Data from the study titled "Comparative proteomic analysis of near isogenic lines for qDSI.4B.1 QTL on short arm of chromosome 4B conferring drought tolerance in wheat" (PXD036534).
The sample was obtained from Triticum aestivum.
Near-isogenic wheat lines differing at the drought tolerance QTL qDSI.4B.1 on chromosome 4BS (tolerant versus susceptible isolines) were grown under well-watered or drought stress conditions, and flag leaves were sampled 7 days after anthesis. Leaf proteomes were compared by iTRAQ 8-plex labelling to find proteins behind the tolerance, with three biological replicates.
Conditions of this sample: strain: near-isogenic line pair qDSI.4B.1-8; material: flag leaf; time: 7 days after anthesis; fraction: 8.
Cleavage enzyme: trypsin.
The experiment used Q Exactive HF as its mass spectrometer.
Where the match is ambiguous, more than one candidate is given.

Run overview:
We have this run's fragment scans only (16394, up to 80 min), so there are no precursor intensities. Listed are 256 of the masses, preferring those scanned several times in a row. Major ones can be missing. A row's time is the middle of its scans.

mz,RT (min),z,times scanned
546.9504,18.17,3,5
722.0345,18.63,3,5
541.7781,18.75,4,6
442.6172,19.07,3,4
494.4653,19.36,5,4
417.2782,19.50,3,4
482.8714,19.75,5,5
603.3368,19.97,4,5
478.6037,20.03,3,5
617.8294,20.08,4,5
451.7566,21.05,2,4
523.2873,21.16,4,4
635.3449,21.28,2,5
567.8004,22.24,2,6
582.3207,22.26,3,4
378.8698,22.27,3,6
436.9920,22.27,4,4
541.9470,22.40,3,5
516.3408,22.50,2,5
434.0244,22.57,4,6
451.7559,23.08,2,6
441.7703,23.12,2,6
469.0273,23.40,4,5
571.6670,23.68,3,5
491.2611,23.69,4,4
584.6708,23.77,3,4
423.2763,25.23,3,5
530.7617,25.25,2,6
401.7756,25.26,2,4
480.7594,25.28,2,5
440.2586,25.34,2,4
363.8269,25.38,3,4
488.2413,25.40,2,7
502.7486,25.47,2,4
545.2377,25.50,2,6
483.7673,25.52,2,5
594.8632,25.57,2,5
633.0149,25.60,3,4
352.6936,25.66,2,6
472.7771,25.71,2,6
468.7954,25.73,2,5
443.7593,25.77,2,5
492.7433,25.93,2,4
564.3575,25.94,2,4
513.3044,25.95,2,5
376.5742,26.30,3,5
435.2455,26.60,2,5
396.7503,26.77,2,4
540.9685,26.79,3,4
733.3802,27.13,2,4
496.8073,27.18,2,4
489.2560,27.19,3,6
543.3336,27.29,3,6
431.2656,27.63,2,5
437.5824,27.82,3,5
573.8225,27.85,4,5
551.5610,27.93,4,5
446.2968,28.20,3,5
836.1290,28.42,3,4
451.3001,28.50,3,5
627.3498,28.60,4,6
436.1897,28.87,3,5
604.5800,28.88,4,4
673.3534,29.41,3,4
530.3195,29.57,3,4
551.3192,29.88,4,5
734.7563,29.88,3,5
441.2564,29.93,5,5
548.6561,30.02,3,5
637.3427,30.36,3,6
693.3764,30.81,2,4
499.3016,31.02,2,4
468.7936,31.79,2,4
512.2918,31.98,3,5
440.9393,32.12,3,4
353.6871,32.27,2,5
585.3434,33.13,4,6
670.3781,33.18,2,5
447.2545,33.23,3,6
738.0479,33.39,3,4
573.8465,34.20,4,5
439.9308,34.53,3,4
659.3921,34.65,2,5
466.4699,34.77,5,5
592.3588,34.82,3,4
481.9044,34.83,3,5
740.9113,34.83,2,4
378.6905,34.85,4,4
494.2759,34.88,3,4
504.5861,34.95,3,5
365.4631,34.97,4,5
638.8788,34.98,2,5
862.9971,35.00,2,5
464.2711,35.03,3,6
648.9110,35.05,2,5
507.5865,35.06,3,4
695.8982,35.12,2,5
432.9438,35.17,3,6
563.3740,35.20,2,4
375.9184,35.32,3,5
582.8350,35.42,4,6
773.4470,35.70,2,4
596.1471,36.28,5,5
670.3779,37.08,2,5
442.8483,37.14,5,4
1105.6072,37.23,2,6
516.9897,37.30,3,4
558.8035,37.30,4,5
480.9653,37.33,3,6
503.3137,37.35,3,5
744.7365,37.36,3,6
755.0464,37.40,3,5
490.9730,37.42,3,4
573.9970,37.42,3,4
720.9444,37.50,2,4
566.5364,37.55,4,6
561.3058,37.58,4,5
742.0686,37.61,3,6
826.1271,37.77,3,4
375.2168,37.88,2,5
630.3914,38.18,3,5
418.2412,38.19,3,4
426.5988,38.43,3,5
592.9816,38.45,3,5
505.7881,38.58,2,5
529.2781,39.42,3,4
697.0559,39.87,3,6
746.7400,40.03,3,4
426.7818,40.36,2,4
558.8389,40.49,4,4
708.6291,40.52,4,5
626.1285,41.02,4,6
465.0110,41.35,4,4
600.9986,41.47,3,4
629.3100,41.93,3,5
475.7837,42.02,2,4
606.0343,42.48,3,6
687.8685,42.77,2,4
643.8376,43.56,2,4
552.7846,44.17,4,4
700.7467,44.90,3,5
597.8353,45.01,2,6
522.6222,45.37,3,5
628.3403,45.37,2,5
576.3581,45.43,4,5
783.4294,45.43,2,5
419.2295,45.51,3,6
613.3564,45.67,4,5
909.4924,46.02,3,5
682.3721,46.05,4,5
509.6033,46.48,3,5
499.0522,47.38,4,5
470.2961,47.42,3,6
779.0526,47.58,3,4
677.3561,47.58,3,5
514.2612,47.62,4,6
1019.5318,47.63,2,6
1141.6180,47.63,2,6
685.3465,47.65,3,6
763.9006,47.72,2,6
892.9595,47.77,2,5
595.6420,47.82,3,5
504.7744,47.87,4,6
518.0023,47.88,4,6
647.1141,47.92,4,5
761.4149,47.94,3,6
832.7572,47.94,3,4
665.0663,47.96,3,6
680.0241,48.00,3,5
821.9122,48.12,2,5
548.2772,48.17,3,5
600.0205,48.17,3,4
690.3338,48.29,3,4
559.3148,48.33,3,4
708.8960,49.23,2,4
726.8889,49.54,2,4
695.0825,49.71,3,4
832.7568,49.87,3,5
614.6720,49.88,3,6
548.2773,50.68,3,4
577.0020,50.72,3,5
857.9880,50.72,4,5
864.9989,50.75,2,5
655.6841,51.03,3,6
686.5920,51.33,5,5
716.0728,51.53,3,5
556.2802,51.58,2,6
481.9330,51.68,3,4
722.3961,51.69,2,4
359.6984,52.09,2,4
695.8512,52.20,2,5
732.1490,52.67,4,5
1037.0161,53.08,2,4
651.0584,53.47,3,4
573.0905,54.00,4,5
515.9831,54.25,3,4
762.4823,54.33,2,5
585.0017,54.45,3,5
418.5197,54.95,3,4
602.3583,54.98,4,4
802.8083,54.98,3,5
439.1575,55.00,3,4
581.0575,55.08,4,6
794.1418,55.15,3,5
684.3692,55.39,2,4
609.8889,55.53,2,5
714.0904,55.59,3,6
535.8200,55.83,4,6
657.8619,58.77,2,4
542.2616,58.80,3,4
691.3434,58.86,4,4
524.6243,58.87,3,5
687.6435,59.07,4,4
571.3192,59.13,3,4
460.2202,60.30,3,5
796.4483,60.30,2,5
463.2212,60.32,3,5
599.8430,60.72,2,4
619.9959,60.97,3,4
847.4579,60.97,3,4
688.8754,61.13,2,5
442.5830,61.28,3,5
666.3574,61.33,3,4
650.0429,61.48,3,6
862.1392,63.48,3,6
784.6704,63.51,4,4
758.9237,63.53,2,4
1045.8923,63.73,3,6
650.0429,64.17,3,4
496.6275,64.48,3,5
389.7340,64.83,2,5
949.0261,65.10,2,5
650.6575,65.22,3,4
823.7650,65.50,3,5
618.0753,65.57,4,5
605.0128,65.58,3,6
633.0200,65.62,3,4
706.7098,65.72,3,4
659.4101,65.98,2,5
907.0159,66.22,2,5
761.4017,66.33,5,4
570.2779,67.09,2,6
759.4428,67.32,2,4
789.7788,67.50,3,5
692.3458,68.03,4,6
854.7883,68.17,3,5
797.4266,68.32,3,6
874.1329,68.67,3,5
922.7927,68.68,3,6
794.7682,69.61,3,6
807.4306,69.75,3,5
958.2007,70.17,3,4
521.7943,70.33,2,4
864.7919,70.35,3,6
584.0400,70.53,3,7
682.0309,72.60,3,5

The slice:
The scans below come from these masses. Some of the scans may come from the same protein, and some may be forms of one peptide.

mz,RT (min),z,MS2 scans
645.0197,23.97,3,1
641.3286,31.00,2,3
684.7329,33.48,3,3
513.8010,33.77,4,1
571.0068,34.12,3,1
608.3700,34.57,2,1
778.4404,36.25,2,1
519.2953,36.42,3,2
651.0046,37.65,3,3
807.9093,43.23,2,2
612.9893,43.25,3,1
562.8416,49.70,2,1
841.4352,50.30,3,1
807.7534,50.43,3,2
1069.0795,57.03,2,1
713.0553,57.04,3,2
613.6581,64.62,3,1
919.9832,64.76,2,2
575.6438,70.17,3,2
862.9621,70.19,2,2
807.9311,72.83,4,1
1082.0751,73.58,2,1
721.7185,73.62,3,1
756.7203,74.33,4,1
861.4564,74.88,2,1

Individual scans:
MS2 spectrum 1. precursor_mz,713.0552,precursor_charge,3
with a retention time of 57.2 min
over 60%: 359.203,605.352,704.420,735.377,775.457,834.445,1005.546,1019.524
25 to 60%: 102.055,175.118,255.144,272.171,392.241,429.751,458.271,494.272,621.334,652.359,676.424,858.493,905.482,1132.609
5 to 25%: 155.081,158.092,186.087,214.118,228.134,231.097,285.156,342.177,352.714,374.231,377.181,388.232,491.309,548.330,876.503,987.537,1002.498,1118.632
Ions assigned: {"b4": 605.352, "b5": 704.420, "y6": 735.377, "b8": 1005.546, "y9": 1019.524, "y7": 834.445, "y3": 359.203, "b6": 775.457, "y8": 905.482, "y2": 272.171, "b7-H2O": 858.493, "y5": 621.334, "y4": 458.271, "y2-NH3": 255.144, "y10": 1132.609, "a5": 676.424, "imm E": 102.055, "b1": 392.241, "y1": 175.118, "b7": 876.503, "b2": 491.309, "b8-H2O": 987.537, "b3": 548.330, "b9": 1118.632, "int(TE)": 231.097, "int(NA)": 186.087, "int(IN)": 228.134, "y3-NH3": 342.177, "y9-NH3": 1002.498, "y1-NH3": 158.092, "int(VNY)": 377.181, "int(NAV)": 285.156, "int(VN)": 214.118}
Putative peptide: (itraq8)-SVGGVATEINAVNYVSPR (secure, 99%)
Source protein: Photosystem II CP43 reaction center protein (psbC, Q9XPS4)

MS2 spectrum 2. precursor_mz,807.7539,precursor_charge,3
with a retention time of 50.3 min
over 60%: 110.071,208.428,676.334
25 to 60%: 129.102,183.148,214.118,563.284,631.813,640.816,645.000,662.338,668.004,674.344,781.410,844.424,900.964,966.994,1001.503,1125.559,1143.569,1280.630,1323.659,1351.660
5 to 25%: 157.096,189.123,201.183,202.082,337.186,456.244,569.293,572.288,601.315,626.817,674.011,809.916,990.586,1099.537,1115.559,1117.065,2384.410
Ions assigned: {"imm H": 110.071, "b9++": 676.334, "b8++": 640.816, "b9": 1351.660, "b7-H2O++": 563.284, "b7": 1143.569, "b13-H2O++": 844.424, "b16-H2O++": 1001.503, "b8": 1280.630, "int(VG-CO)": 129.102, "b8-H2O++": 631.813, "int(VGG)": 214.118, "b7-H2O": 1125.559, "b15++": 966.994, "b11++": 781.410, "b14-H2O++": 900.964, "b19++": 1117.065, "b5++": 456.244, "y2": 189.123, "int(NS)": 202.082, "b12++": 809.916, "int(VG)": 157.096, "b7++": 572.288}
Putative peptide: (itraq8)-RSAEYMTHAPLGSLNSVGGVA (probable, 90%)
Source protein: Photosystem II CP43 reaction center protein (psbC, Q9XPS4)

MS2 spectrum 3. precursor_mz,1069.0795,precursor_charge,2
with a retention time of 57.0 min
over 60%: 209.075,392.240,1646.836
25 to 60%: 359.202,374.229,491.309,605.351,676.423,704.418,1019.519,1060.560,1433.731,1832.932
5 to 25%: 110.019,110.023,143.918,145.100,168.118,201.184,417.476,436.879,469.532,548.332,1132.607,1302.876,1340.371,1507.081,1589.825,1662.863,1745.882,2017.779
Same neutral mass as scan 1, in a different charge state and at about the same time. Shared peaks include that scan's b1, b2, b3, b4, b5, y3, y9 and y10.
Ions assigned: {"b1": 392.240, "y16": 1646.836, "b5": 704.418, "y13": 1433.731, "precursor-NH3++": 1060.560, "b2": 491.309, "b4": 605.351, "y9": 1019.519, "a5": 676.423, "y3": 359.202, "y17": 1745.882, "y10": 1132.607, "y15": 1589.825, "b3": 548.332, "b14-NH3": 1662.863}
Putative peptide: (itraq8)-SVGGVATEINAVNYVSPR (probable, 90%)
Source protein: Photosystem II CP43 reaction center protein (psbC, Q9XPS4)

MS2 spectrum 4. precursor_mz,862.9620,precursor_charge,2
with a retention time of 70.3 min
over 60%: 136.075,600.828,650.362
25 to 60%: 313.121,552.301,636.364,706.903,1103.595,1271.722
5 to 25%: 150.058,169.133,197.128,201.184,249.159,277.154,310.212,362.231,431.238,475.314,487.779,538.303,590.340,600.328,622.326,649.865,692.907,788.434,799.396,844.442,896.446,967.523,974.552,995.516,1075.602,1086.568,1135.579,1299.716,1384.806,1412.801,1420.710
Ions assigned: {"b8++": 600.828, "b9++": 650.362, "imm Y": 136.075, "b7++": 552.301, "b7": 1103.595, "b10++": 706.903, "a9": 1271.722, "y2": 313.121, "int(LY-CO)": 249.159, "a10": 1384.806, "b9": 1299.716, "int(PV)": 197.128, "a7": 1075.602, "int(PV-CO)": 169.133, "b10": 1412.801, "b3": 590.340, "int(PVL)": 310.212, "b7-NH3": 1086.568, "int(LY)": 277.154, "b1": 362.231, "b6++": 487.779, "b5-NH3": 844.442, "b11++": 788.434, "y1": 150.058, "y9": 1135.579, "b6": 974.552, "b2": 475.314, "y5": 622.326}
Putative peptide: (itraq8)-GIDRDLEPVLYM (secure, 99%)
Source protein: Photosystem II CP43 reaction center protein (psbC, Q9XPS4)

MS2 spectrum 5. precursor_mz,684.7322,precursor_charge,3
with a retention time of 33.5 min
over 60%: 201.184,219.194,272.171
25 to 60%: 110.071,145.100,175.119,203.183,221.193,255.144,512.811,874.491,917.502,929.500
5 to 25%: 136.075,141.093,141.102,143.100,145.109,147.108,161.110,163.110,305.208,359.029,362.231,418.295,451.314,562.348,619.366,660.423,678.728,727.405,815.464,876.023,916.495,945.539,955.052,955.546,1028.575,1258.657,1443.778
Ions assigned: {"y2": 272.171, "b4++": 512.811, "y1": 175.119, "y2-NH3": 255.144, "y8": 929.500, "y9": 1028.575, "b1": 362.231, "b8++": 727.405, "y11": 1258.657, "b6++": 619.366, "precursor-H2O+++": 678.728, "b5++": 562.348, "y7": 815.464}
Putative peptide: (itraq8)-GK(itraq8)TEVNESLLTPR (secure, 99%)
Source protein: magnesium-protoporphyrin IX monomethyl ester (oxidative) cyclase (CFC21_041121, A0A9R1FIR9)

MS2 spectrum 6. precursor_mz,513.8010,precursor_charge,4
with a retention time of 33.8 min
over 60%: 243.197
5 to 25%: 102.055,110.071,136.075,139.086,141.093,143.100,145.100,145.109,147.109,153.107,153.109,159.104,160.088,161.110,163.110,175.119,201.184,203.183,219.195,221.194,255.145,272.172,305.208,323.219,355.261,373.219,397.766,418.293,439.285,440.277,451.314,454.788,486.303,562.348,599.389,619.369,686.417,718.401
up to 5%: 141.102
The same neutral mass as scan 5, at another charge and at about the same time. The peaks in common include that scan's b5++, b6++, y1 and y2.
Ions assigned: {"y1": 175.119, "y4": 486.303, "y2": 272.172, "y3": 373.219, "y6": 686.417, "y5": 599.389, "y2-NH3": 255.145, "b6++": 619.369, "imm E": 102.055, "b2++": 397.766, "b8-H2O++": 718.401, "b5++": 562.348, "b3-H2O++": 439.285}
Putative peptide: (itraq8)-GK(itraq8)TEVNESLLTPR (secure, 99%)
Source protein: magnesium-protoporphyrin IX monomethyl ester (oxidative) cyclase (CFC21_041121, A0A9R1FIR9)

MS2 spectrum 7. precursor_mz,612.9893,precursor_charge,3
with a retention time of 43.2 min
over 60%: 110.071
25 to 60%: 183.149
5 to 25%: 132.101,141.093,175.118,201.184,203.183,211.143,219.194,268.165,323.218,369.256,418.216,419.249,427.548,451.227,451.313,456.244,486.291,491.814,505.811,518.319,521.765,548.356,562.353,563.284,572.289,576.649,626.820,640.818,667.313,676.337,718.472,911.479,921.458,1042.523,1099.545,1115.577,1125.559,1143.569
Against scan 2, the neutral mass is about 584.29 Da lighter. The peaks in common include that scan's b5++, b7, b7++, b8++ and b9++.
Ions assigned: {"imm H": 110.071, "int(PL-CO)": 183.149, "b7++": 572.289, "b7-H2O++": 563.284, "b7-H2O": 1125.559, "b6++": 521.765, "b8++": 640.818, "int(PL)": 211.143, "b7": 1143.569, "y5": 486.291, "b9++": 676.337, "b5++": 456.244, "b5": 911.479, "int(PLG)": 268.165, "a7": 1115.577, "b6": 1042.523, "y1": 132.101}
Putative peptide: (itraq8)-RSAEYMTHAPLGSL (secure, 99%)
Source protein: Photosystem II CP43 reaction center protein (psbC, Q9XPS4)

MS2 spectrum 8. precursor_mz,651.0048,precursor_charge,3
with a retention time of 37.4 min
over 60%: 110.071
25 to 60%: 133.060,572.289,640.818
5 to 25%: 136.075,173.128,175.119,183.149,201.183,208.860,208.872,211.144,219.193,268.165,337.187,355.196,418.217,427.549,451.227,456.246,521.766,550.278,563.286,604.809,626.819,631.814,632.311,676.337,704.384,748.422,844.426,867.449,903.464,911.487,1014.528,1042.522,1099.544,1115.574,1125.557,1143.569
Against scan 7, this peptide measures about 114.05 Da heavier. Recurring here: that scan's b5, b5++, b6, b6++, b7, b7++, b8++ and b9++.
Ions assigned: {"imm H": 110.071, "y1": 133.060, "b8++": 640.818, "b7++": 572.289, "b7-H2O++": 563.286, "b9++": 676.337, "b7-H2O": 1125.557, "b7": 1143.569, "b6++": 521.766, "int(PL-CO)": 183.149, "a7": 1115.574, "int(PL)": 211.144, "imm Y": 136.075, "int(PLG)": 268.165, "b8-NH3++": 632.311, "b6": 1042.522, "b8-H2O++": 631.814, "b5": 911.487, "b5++": 456.246, "b4": 748.422, "b13-H2O++": 844.426, "int(PLGS)": 355.196, "a6": 1014.528}
Putative peptide: (itraq8)-RSAEYMTHAPLGSLN (secure, 99%)
Source protein: Photosystem II CP43 reaction center protein (psbC, Q9XPS4)

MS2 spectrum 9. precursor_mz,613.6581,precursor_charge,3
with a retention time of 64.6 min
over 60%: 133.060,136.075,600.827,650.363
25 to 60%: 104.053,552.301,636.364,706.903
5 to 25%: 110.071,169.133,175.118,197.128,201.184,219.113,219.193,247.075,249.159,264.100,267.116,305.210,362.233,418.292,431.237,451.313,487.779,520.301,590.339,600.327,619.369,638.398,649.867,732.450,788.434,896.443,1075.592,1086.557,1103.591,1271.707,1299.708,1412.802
Compared with scan 4, the neutral mass is about 114.04 Da heavier. The peaks in common include that scan's b7, b7++, b8++, b9, b9++, b10, b10++ and b11++. Moved by the same mass: scan 4's y1 to 264.100 (y2 here).
Ions assigned: {"imm Y": 136.075, "b8++": 600.827, "y1": 133.060, "b9++": 650.363, "b7++": 552.301, "imm M": 104.053, "b10++": 706.903, "b7": 1103.591, "y2": 264.100, "b5++": 431.237, "int(PV-CO)": 169.133, "b6++": 487.779, "int(PV)": 197.128, "b9": 1299.708, "cleaved tag": 305.210, "y2-NH3": 247.075, "b7-NH3": 1086.557, "b11++": 788.434, "b10": 1412.802, "b1": 362.233, "b3": 590.339}
Putative peptide: (itraq8)-GIDRDLEPVLYMN (secure, 99%)
Source protein: Photosystem II CP43 reaction center protein (psbC, Q9XPS4)

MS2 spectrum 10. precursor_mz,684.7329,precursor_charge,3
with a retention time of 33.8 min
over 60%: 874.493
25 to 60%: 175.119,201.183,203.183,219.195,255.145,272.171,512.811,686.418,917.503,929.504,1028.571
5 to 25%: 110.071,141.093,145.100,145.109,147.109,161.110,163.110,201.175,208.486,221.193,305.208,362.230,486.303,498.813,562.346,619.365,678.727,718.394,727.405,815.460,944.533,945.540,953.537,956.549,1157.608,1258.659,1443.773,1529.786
The same neutral mass as scan 6, at another charge and at about the same time. The peaks in common include scan 6's b5++, b6++, y1, y2, y4 and y6.
Ions assigned: {"b4++": 512.811, "y2-NH3": 255.145, "y6": 686.418, "y8": 929.504, "y2": 272.171, "y9": 1028.571, "y1": 175.119, "precursor-H2O+++": 678.727, "y11": 1258.659, "b6++": 619.365, "b8++": 727.405, "b1": 362.230, "y4": 486.303, "y7": 815.460, "b5++": 562.346, "b8-H2O++": 718.394, "y10": 1157.608}
Putative peptide: (itraq8)-GK(itraq8)TEVNESLLTPR (secure, 99%)
Source protein: magnesium-protoporphyrin IX monomethyl ester (oxidative) cyclase (CFC21_041121, A0A9R1FIR9)

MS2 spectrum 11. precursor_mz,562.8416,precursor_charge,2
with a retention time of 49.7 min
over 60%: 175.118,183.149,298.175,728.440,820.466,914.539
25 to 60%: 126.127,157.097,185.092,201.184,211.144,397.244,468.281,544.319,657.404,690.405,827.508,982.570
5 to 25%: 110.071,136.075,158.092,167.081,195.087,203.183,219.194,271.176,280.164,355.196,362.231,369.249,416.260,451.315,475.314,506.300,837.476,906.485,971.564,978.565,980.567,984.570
Ions assigned: {"y1": 175.118, "b4": 690.405, "y2-NH3": 271.176, "b1": 362.231, "b2": 475.314, "y1-NH3": 158.092, "b5": 837.476}
Putative peptide: (itraq8)-GLTNFLR (secure, 99%)
Source protein: NADH dehydrogenase [ubiquinone] 1 alpha subcomplex subunit 12 (LOC123050860, A0A3B5Y0M2)

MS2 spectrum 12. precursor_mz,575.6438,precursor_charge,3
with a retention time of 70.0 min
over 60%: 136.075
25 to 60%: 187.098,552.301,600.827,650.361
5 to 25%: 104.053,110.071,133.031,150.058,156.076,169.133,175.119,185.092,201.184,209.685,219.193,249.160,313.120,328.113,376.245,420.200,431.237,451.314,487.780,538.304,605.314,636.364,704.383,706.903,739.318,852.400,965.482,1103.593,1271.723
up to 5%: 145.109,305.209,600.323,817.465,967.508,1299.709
The same neutral mass as scan 4, at another charge and at about the same time. Shared peaks include that scan's b7, b7++, b8++, b9, b9++, b10++, y1 and y2.
Ions assigned: {"imm Y": 136.075, "b8++": 600.827, "b7++": 552.301, "b9++": 650.361, "y1": 150.058, "y2": 313.120, "b5++": 431.237, "imm M": 104.053, "b7": 1103.593, "a9": 1271.723, "b10++": 706.903, "b6++": 487.780, "b9": 1299.709, "cleaved tag": 305.209}
Putative peptide: (itraq8)-GIDRDLEPVLYM (secure, 99%)
Source protein: Photosystem II CP43 reaction center protein (psbC, Q9XPS4)

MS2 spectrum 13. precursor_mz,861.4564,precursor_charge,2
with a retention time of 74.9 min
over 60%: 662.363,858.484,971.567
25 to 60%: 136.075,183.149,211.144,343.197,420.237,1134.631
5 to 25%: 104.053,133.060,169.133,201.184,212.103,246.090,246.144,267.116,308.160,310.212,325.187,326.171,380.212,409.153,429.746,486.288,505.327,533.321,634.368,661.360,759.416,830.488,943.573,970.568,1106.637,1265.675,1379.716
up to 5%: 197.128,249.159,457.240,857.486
Ions assigned: {"b3": 662.363, "b6": 971.567, "b5": 858.484, "int(PL-CO)": 183.149, "int(PL)": 211.144, "y3": 343.197, "b1": 420.237, "imm Y": 136.075, "b7": 1134.631, "b2": 533.321, "b9": 1379.716, "y2": 246.144, "b4": 759.416, "a5": 830.488, "y3-H2O": 325.187, "a3": 634.368, "y3-NH3": 326.171, "imm M": 104.053, "a6": 943.573, "b8": 1265.675, "int(MN)": 246.090, "y1": 133.060, "a7": 1106.637, "int(YMN)": 409.153, "int(NP)": 212.103, "int(PV-CO)": 169.133, "a2": 505.327, "int(PVL)": 310.212, "y4": 457.240, "int(PV)": 197.128}
Putative peptide: (itraq8)-DLEPVLYMNPLN (secure, 99%)
Source protein: Photosystem II CP43 reaction center protein (psbC, Q9XPS4)

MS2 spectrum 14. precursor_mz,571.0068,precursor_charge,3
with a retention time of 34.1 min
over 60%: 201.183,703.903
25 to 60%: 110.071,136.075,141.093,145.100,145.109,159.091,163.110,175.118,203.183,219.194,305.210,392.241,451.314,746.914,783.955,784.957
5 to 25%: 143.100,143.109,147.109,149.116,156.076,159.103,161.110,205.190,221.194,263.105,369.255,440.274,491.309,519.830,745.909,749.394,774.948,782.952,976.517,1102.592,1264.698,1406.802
Ions assigned: {"y1": 451.314, "imm W": 159.091, "b1": 392.241, "b2": 491.309}
Putative peptide: (itraq8)-SVWQGIREK(itraq8) (probable, 90%)
Source protein: NADH dehydrogenase [ubiquinone] 1 alpha subcomplex subunit 12 (LOC123050860, A0A3B5Y0M2)

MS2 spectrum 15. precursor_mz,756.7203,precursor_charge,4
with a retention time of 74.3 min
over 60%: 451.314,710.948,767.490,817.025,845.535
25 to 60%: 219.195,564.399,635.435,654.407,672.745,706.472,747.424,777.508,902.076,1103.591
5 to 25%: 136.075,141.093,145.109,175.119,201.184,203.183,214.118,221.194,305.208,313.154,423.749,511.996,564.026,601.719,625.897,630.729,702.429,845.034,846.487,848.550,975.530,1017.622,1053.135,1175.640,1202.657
Ions assigned: {"b11++": 845.535, "y1": 451.314, "b8++": 710.948, "b9++": 767.490, "b10++": 817.025, "y2": 564.399, "y3": 635.435, "b12++": 902.076, "y4": 706.472, "b7++": 654.407, "y5": 777.508, "b15++": 1017.622, "b16++": 1053.135, "int(AAA)": 214.118, "y6": 848.550, "cleaved tag": 305.208, "b8-NH3++": 702.429, "b6++": 625.897}
Putative peptide: (itraq8)-SLALK(itraq8)EGLLVGISSGAAAAAAIK(itraq8) (secure, 99%)
Source protein: Cysteine synthase (CYS1, P38076)

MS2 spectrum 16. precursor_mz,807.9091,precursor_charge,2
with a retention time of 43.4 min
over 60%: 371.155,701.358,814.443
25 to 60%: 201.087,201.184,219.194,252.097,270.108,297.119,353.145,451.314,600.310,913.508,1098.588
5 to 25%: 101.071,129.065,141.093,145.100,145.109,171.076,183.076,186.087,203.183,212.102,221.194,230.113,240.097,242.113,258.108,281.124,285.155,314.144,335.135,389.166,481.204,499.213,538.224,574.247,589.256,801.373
Ions assigned: {"y3": 701.358, "y4": 814.443, "b4-H2O": 371.155, "y1": 451.314, "b3-H2O": 270.108, "y5": 913.508, "y2": 600.310, "y7": 1098.588, "b2": 201.087, "int(QGQ)": 314.144, "int(TQ)": 230.113, "b4": 389.166, "b8": 801.373, "int(QG)": 186.087, "b6": 574.247, "b2-H2O": 183.076, "int(GQV)": 285.155, "int(TQ-H2O)": 212.102, "b5-H2O": 499.213, "imm Q": 101.071}
Putative peptide: (ac)-ASSTQGQVITC(mmts)K(itraq8) (secure, 99%)
Source protein: S-(hydroxymethyl)glutathione dehydrogenase (LOC123139708, A0A3B6PS43)

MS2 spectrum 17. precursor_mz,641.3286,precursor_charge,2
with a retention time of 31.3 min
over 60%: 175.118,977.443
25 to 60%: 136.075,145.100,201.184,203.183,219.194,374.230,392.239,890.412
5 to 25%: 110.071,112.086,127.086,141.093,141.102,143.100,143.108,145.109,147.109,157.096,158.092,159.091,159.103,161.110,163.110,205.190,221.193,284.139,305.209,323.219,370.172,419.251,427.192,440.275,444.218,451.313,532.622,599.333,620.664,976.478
Ions assigned: -
Putative peptide: unidentified

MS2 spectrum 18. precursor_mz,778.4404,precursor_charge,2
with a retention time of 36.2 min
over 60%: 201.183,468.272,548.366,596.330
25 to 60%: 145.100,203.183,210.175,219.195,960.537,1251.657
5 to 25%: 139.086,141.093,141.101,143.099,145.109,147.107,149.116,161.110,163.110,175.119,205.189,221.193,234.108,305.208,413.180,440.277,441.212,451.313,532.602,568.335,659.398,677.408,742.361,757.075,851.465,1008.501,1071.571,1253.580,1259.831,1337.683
Ions assigned: {"y2": 548.366, "b2": 596.330, "b1": 468.272, "y5": 960.537, "a1": 440.277, "b5": 1008.501, "cleaved tag": 305.208, "y1": 451.313, "a2": 568.335, "y6-NH3": 1071.571, "y3-H2O": 659.398, "int(PWE)": 413.180, "y3": 677.408}
Putative peptide: (itraq8)-YQPWEPK(itraq8) (secure, 99%)
Source protein: NADH dehydrogenase [ubiquinone] 1 alpha subcomplex subunit 12 (LOC123050860, A0A3B5Y0M2)

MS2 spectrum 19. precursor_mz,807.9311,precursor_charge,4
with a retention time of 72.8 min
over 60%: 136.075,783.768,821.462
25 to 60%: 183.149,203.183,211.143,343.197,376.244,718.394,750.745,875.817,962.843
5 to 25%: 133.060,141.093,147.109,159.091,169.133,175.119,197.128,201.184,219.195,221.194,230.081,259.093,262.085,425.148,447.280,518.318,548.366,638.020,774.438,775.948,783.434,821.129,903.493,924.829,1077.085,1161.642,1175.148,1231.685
Ions assigned: {"b17+++": 783.768, "b18+++": 821.462, "imm Y": 136.075, "b15+++": 718.394, "int(PL-CO)": 183.149, "b16+++": 750.745, "int(PL)": 211.143, "b19+++": 875.817, "y3": 343.197, "b21+++": 962.843, "b1": 376.244, "b15++": 1077.085, "b17++": 1175.148, "int(M(ox)N)": 262.085, "int(YM(ox)N)": 425.148, "b18++": 1231.685, "int(PV)": 197.128, "b20+++": 924.829, "b2": 447.280, "b3": 518.318, "y1": 133.060, "int(PV-CO)": 169.133}
Putative peptide: (itraq8)-AAAAGFEK(itraq8)GIDRDLEPVLYM(ox)NPLN (probable, 90%)
Source protein: Photosystem II CP43 reaction center protein (psbC, Q9XPS4)

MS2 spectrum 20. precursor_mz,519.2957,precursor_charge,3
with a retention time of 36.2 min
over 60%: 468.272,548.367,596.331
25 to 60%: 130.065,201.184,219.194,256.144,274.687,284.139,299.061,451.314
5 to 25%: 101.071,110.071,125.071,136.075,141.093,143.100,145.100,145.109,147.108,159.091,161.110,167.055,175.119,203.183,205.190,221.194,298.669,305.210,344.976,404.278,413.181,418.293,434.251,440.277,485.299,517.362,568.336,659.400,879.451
The same neutral mass as scan 18, at another charge and at about the same time. Shared peaks include scan 18's b1, b2, y1 and y2.
Ions assigned: {"b2": 596.331, "y2": 548.367, "b1": 468.272, "y1": 451.314, "y2++": 274.687, "int(PW)": 284.139, "int(PW-CO)": 256.144, "cleaved tag": 305.210, "imm Y": 136.075, "imm W": 159.091, "a1": 440.277, "a2": 568.336, "imm Q": 101.071, "int(PWE)": 413.181, "y3-H2O": 659.400}
Putative peptide: (itraq8)-YQPWEPK(itraq8) (secure, 99%)
Source protein: NADH dehydrogenase [ubiquinone] 1 alpha subcomplex subunit 12 (LOC123050860, A0A3B5Y0M2)

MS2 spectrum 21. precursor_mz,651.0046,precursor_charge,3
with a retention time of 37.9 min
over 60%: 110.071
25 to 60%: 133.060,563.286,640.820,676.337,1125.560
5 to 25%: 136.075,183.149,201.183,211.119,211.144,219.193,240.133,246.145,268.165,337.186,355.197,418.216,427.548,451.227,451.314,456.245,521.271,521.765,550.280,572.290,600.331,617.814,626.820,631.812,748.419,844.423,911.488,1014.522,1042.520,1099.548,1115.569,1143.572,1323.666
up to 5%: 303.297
Same precursor as scan 8. Recurring here: scan 8's b5++, b6, b6++, b7, b7++, b8++, b9++ and y1.
Ions assigned: {"imm H": 110.071, "y1": 133.060, "b9++": 676.337, "b7-H2O++": 563.286, "b7-H2O": 1125.560, "b8++": 640.820, "b7": 1143.572, "b7++": 572.290, "int(PL-CO)": 183.149, "b6++": 521.765, "b6": 1042.520, "b5++": 456.245, "int(PLGS)": 355.197, "int(PL)": 211.144, "int(PLG)": 268.165, "b8-H2O++": 631.812, "b5": 911.488, "b4": 748.419, "b13-H2O++": 844.423, "imm Y": 136.075, "y2": 246.145, "y6": 600.331}
Putative peptide: (itraq8)-RSAEYMTHAPLGSLN (secure, 99%)
Source protein: Photosystem II CP43 reaction center protein (psbC, Q9XPS4)

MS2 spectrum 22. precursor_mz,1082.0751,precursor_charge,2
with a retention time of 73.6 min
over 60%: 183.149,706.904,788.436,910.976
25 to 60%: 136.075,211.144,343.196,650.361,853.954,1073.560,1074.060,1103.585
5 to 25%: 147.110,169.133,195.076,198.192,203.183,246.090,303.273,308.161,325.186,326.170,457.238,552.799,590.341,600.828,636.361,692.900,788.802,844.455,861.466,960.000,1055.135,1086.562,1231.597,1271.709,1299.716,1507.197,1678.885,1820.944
Relative to scan 9, the neutral mass is about 324.18 Da heavier. Shared peaks include that scan's b3, b7, b8++, b9, b9++, b10++ and b11++. Moved by the same mass: scan 9's y1 to 457.238 (y4 here).
Ions assigned: {"b10++": 706.904, "b13++": 910.976, "b11++": 788.436, "int(PL-CO)": 183.149, "int(PL)": 211.144, "b9++": 650.361, "y3": 343.196, "precursor-NH3++ M+1": 1074.060, "b7": 1103.585, "imm Y": 136.075, "b12++": 853.954, "precursor-NH3++": 1073.560, "b5": 861.466, "b3": 590.341, "b7-NH3": 1086.562, "b9": 1299.716, "b13": 1820.944, "b8++": 600.828, "y3-NH3": 326.170, "y4": 457.238, "y3-H2O": 325.186, "int(MN)": 246.090}
Putative peptide: (itraq8)-GIDRDLEPVLYMNPLN (secure, 99%)
Source protein: Photosystem II CP43 reaction center protein (psbC, Q9XPS4)

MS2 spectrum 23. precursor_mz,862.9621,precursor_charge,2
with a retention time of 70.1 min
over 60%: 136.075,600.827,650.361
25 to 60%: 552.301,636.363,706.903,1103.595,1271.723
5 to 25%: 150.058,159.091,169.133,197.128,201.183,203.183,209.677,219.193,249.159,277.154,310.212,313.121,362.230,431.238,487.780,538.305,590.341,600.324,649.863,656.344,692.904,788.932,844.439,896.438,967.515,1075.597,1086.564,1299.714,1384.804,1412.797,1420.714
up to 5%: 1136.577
The same neutral mass as scan 12, at another charge and at about the same time. Recurring here: that scan's b7, b7++, b8++, b9, b9++, b10++, y1 and y2.
Ions assigned: {"b8++": 600.827, "b9++": 650.361, "imm Y": 136.075, "b10++": 706.903, "b7++": 552.301, "b7": 1103.595, "a9": 1271.723, "y2": 313.121, "int(LY-CO)": 249.159, "a10": 1384.804, "b9": 1299.714, "int(PV-CO)": 169.133, "int(PV)": 197.128, "a7": 1075.597, "int(LY)": 277.154, "int(PVL)": 310.212, "b3": 590.341, "b6++": 487.780, "b10": 1412.797, "b5-NH3": 844.439, "b1": 362.230, "b7-NH3": 1086.564, "y1": 150.058}
Putative peptide: (itraq8)-GIDRDLEPVLYM (secure, 99%)
Source protein: Photosystem II CP43 reaction center protein (psbC, Q9XPS4)

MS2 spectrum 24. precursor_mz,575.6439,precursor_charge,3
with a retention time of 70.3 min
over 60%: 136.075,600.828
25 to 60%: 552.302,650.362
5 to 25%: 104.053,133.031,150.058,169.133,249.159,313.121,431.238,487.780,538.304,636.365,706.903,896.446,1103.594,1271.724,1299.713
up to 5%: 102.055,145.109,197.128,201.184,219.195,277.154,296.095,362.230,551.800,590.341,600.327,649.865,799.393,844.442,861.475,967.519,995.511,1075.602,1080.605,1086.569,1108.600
Same neutral mass as scan 23, in a different charge state and at about the same time. Recurring here: scan 23's b7, b7++, b8++, b9, b9++, b10++, y1 and y2.
Ions assigned: {"imm Y": 136.075, "b8++": 600.828, "b7++": 552.302, "b9++": 650.362, "y1": 150.058, "y2": 313.121, "b5++": 431.238, "b7": 1103.594, "b10++": 706.903, "imm M": 104.053, "b6++": 487.780, "int(PV-CO)": 169.133, "int(LY-CO)": 249.159, "a9": 1271.724, "b9": 1299.713, "int(PV)": 197.128, "b3": 590.341, "b5-NH3": 844.442, "a7": 1075.602, "b1": 362.230, "int(LY)": 277.154, "b5": 861.475, "b7-NH3": 1086.569, "imm E": 102.055}
Putative peptide: (itraq8)-GIDRDLEPVLYM (secure, 99%)
Source protein: Photosystem II CP43 reaction center protein (psbC, Q9XPS4)

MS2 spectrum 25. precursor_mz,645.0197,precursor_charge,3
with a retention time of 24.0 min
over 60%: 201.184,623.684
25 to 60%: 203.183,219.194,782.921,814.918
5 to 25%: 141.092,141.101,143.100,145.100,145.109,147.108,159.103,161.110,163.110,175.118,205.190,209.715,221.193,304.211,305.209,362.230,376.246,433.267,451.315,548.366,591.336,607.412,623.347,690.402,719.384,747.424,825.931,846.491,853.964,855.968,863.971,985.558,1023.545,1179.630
Ions assigned: {"precursor-CH4SO+++": 623.684, "y2++": 304.211, "y1": 451.315, "b1": 362.230, "b6": 747.424, "b2": 433.267, "cleaved tag": 305.209, "b7": 846.491, "b4": 591.336, "y6-CH4SO": 1023.545, "y2": 607.412, "y8-CH4SO": 1179.630, "b5": 690.402}
Putative peptide: (itraq8)-GATGVGVMM(ox)SDRK(itraq8) (favoured, 65%) or (itraq8)-GATGVGVM(ox)MSDRK(itraq8) (outside chance, 35%)
Source protein: S-(hydroxymethyl)glutathione dehydrogenase (LOC123139708, A0A3B6PS43)

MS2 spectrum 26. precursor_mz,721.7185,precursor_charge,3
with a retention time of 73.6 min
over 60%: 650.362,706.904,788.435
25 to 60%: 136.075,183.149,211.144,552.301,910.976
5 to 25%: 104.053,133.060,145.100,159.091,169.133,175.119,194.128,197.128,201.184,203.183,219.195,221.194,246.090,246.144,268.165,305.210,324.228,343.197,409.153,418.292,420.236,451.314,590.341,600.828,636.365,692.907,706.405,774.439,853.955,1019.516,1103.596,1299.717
Same neutral mass as scan 22, in a different charge state and at about the same time. Recurring here: that scan's b8++, b9, b9++, b10++, b11++, b12++, b13++ and y3.
Ions assigned: {"b10++": 706.904, "b11++": 788.435, "b9++": 650.362, "imm Y": 136.075, "b13++": 910.976, "int(PL-CO)": 183.149, "int(PL)": 211.144, "b7++": 552.301, "b12++": 853.955, "b8++": 600.828, "y3": 343.197, "imm M": 104.053, "y1": 133.060, "int(PV-CO)": 169.133, "b7": 1103.596, "y2": 246.144, "b3": 590.341, "int(MN)": 246.090, "cleaved tag": 305.210, "int(PV)": 197.128, "b9": 1299.717, "int(YMN)": 409.153}
Putative peptide: (itraq8)-GIDRDLEPVLYMNPLN (secure, 99%)
Source protein: Photosystem II CP43 reaction center protein (psbC, Q9XPS4)

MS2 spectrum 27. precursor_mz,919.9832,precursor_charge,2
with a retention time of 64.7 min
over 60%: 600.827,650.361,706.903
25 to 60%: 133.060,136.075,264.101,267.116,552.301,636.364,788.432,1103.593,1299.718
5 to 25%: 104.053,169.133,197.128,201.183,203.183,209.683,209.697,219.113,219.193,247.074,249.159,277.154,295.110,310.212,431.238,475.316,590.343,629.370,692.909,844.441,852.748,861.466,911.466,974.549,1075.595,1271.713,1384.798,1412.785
Same neutral mass as scan 9, at another charge and at about the same time. The peaks in common include scan 9's b7++, b8++, b9, b9++, b10++, b11++, y1 and y2.
Ions assigned: {"b8++": 600.827, "b9++": 650.361, "b10++": 706.903, "b7": 1103.593, "b7++": 552.301, "imm Y": 136.075, "b11++": 788.432, "y2": 264.101, "b9": 1299.718, "y1": 133.060, "int(YM-CO)": 267.116, "b5": 861.466, "a9": 1271.713, "a7": 1075.595, "int(PV)": 197.128, "b3": 590.343, "imm M": 104.053, "int(LY)": 277.154, "int(PVL)": 310.212, "b2": 475.316, "int(PV-CO)": 169.133, "int(LY-CO)": 249.159, "int(YM)": 295.110, "b5-NH3": 844.441, "precursor-NH3++": 911.466, "y2-NH3": 247.074, "b6": 974.549}
Putative peptide: (itraq8)-GIDRDLEPVLYMN (secure, 99%)
Source protein: Photosystem II CP43 reaction center protein (psbC, Q9XPS4)

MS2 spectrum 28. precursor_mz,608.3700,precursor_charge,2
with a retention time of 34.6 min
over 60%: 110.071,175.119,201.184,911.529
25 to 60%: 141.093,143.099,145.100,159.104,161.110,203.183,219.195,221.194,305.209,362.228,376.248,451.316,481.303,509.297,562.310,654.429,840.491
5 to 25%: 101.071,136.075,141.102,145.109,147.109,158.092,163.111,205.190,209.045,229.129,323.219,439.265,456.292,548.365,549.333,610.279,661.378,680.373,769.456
Ions assigned: {"y1": 175.119, "y6": 654.429, "b1": 376.248, "y8": 840.491, "cleaved tag": 305.209, "b3": 562.310, "y4": 456.292, "y4-NH3": 439.265, "b4": 661.378, "y7": 769.456, "y2-NH3": 229.129, "y1-NH3": 158.092}
Putative peptide: (itraq8)-AADVVPIAR (secure, 99%)
Source protein: RRM domain-containing protein (CFC21_017323, A0A9R1E0S5)

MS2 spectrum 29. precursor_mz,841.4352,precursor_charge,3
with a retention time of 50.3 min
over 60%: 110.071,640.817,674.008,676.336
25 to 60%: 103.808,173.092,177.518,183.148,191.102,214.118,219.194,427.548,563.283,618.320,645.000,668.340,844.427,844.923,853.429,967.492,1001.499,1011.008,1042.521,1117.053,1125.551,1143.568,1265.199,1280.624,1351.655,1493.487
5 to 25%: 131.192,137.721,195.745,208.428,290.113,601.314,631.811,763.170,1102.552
Compared with scan 2, this peptide measures about 101.04 Da heavier. Recurring here: that scan's b7, b8, b8++, b9, b9++ and b19++.
Ions assigned: {"b9++": 676.336, "b8++": 640.817, "imm H": 110.071, "int(VGG)": 214.118, "b16-H2O++": 1001.499, "b13++": 853.429, "b9": 1351.655, "b19++": 1117.053, "b13-NH3++": 844.923, "b8": 1280.624, "b7": 1143.568, "b7-H2O": 1125.551, "b7-H2O++": 563.283, "y2": 191.102, "b13-H2O++": 844.427, "y2-H2O": 173.092, "b6": 1042.521, "b8-H2O++": 631.811}
Putative peptide: (itraq8)-RSAEYMTHAPLGSLNSVGGVAT (probable, 90%)
Source protein: Photosystem II CP43 reaction center protein (psbC, Q9XPS4)

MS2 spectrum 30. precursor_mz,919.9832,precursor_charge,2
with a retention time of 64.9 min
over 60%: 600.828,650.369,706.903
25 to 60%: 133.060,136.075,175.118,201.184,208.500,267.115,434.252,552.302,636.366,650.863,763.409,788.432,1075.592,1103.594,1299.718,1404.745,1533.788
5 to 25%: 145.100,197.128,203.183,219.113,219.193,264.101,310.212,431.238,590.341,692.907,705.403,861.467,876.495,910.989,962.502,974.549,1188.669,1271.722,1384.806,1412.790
The same precursor as scan 27 and at about the same time. Recurring here: scan 27's b7++, b8++, b9, b9++, b10++, b11++, y1 and y2.
Ions assigned: {"b8++": 600.828, "b10++": 706.903, "b9++": 650.369, "b7": 1103.594, "b7++": 552.302, "imm Y": 136.075, "b11++": 788.432, "b9": 1299.718, "y1": 133.060, "a9": 1271.722, "b10": 1412.790, "y2": 264.101, "a10": 1384.806, "int(PV)": 197.128, "b3": 590.341, "b5": 861.467, "int(PVL)": 310.212, "b6": 974.549}
Putative peptide: (itraq8)-GIDRDLEPVLYMN (secure, 99%)
Source protein: Photosystem II CP43 reaction center protein (psbC, Q9XPS4)

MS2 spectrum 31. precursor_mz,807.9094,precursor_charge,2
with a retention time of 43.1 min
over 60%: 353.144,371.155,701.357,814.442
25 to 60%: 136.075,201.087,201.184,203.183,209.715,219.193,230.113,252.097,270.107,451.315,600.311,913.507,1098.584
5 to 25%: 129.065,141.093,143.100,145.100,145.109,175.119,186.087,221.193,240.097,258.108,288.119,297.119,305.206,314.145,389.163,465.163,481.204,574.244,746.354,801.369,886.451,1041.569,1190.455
Same precursor as scan 16 and at about the same time. Shared peaks include scan 16's b6, b8, y1, y2, y3, y4, y5 and y7.
Ions assigned: {"y3": 701.357, "y4": 814.442, "b4-H2O": 371.155, "b3-H2O": 270.107, "y1": 451.315, "y2": 600.311, "y7": 1098.584, "y5": 913.507, "b2": 201.087, "int(TQ)": 230.113, "int(QGQ)": 314.145, "int(QG)": 186.087, "b6": 574.244, "b8": 801.369, "b3": 288.119, "y6": 1041.569, "b4": 389.163}
Putative peptide: (ac)-ASSTQGQVITC(mmts)K(itraq8) (secure, 99%)
Source protein: S-(hydroxymethyl)glutathione dehydrogenase (LOC123139708, A0A3B6PS43)

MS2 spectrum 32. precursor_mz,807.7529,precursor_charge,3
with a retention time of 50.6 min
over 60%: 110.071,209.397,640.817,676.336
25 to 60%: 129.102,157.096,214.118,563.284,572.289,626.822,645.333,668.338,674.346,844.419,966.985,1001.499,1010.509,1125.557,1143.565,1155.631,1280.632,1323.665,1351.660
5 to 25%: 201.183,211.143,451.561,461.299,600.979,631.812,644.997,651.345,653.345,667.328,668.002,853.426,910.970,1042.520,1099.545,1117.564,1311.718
Same precursor as scan 2 and at about the same time. Shared peaks include that scan's b7, b7++, b8, b8++, b9, b9++ and b15++.
Ions assigned: {"imm H": 110.071, "b9++": 676.336, "b8++": 640.817, "b7-H2O": 1125.557, "b9": 1351.660, "a9": 1323.665, "b13-H2O++": 844.419, "b7-H2O++": 563.284, "b15++": 966.985, "b7": 1143.565, "b16-H2O++": 1001.499, "b8": 1280.632, "int(VG-CO)": 129.102, "int(VGG)": 214.118, "b16++": 1010.509, "b7++": 572.289, "int(VG)": 157.096, "b8-H2O++": 631.812, "b9-H2O++": 667.328, "b6": 1042.520, "b13++": 853.426, "int(PL)": 211.143}
Putative peptide: (itraq8)-RSAEYMTHAPLGSLNSVGGVA (probable, 90%)
Source protein: Photosystem II CP43 reaction center protein (psbC, Q9XPS4)

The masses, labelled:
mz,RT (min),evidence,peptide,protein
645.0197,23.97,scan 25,(itraq8)-GATGVGVMM(ox)SDRK(itraq8) (site uncertain),S-(hydroxymethyl)glutathione dehydrogenase (A0A3B6PS43)
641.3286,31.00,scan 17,unknown,-
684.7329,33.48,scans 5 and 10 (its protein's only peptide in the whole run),(itraq8)-GK(itraq8)TEVNESLLTPR,magnesium-protoporphyrin IX monomethyl ester (oxidative) cyclase (A0A9R1FIR9) (rests on one peptide)
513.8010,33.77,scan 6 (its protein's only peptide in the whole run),(itraq8)-GK(itraq8)TEVNESLLTPR,magnesium-protoporphyrin IX monomethyl ester (oxidative) cyclase (A0A9R1FIR9) (rests on one peptide)
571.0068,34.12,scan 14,(itraq8)-SVWQGIREK(itraq8),NADH dehydrogenase [ubiquinone] 1 alpha subcomplex subunit 12 (A0A3B5Y0M2)
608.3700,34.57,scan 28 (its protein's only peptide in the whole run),(itraq8)-AADVVPIAR,RRM domain-containing protein (A0A9R1E0S5) (rests on one peptide)
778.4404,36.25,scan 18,(itraq8)-YQPWEPK(itraq8),NADH dehydrogenase [ubiquinone] 1 alpha subcomplex subunit 12 (A0A3B5Y0M2)
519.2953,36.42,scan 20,(itraq8)-YQPWEPK(itraq8),NADH dehydrogenase [ubiquinone] 1 alpha subcomplex subunit 12 (A0A3B5Y0M2)
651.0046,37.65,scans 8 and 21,(itraq8)-RSAEYMTHAPLGSLN,psbC
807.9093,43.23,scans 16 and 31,(ac)-ASSTQGQVITC(mmts)K(itraq8),S-(hydroxymethyl)glutathione dehydrogenase (A0A3B6PS43)
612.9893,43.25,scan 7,(itraq8)-RSAEYMTHAPLGSL,psbC
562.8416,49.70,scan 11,(itraq8)-GLTNFLR,NADH dehydrogenase [ubiquinone] 1 alpha subcomplex subunit 12 (A0A3B5Y0M2)
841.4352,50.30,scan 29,(itraq8)-RSAEYMTHAPLGSLNSVGGVAT,psbC
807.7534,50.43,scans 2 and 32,(itraq8)-RSAEYMTHAPLGSLNSVGGVA,psbC
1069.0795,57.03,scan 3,(itraq8)-SVGGVATEINAVNYVSPR,psbC
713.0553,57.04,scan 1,(itraq8)-SVGGVATEINAVNYVSPR,psbC
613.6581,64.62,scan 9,(itraq8)-GIDRDLEPVLYMN,psbC
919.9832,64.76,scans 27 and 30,(itraq8)-GIDRDLEPVLYMN,psbC
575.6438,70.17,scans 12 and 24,(itraq8)-GIDRDLEPVLYM,psbC
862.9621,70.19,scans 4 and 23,(itraq8)-GIDRDLEPVLYM,psbC
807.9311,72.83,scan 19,(itraq8)-AAAAGFEK(itraq8)GIDRDLEPVLYM(ox)NPLN,psbC
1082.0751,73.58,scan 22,(itraq8)-GIDRDLEPVLYMNPLN,psbC
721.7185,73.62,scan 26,(itraq8)-GIDRDLEPVLYMNPLN,psbC
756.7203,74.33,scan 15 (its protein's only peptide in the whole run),(itraq8)-SLALK(itraq8)EGLLVGISSGAAAAAAIK(itraq8),CYS1 (rests on one peptide)
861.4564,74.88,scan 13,(itraq8)-DLEPVLYMNPLN,psbC

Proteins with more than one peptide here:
- Scans 1, 2, 3, 4, 7, 8, 9, 12, 13, 19, 21, 22, 23, 24, 26, 27, 29, 30 and 32: 10 peptides of Photosystem II CP43 reaction center protein (psbC, Q9XPS4). These scans cover residues 391-423 and 450-473 of its 473 residues.
- Scans 11, 14, 18 and 20: 3 peptides of NADH dehydrogenase [ubiquinone] 1 alpha subcomplex subunit 12 (LOC123050860, A0A3B5Y0M2). These scans cover residues 7-22 and 149-155 of its 160 residues.
- Scans 16, 25 and 31: 2 peptides of S-(hydroxymethyl)glutathione dehydrogenase (LOC123139708, A0A3B6PS43). These scans cover residues 2-13 and 120-132 of its 381 residues.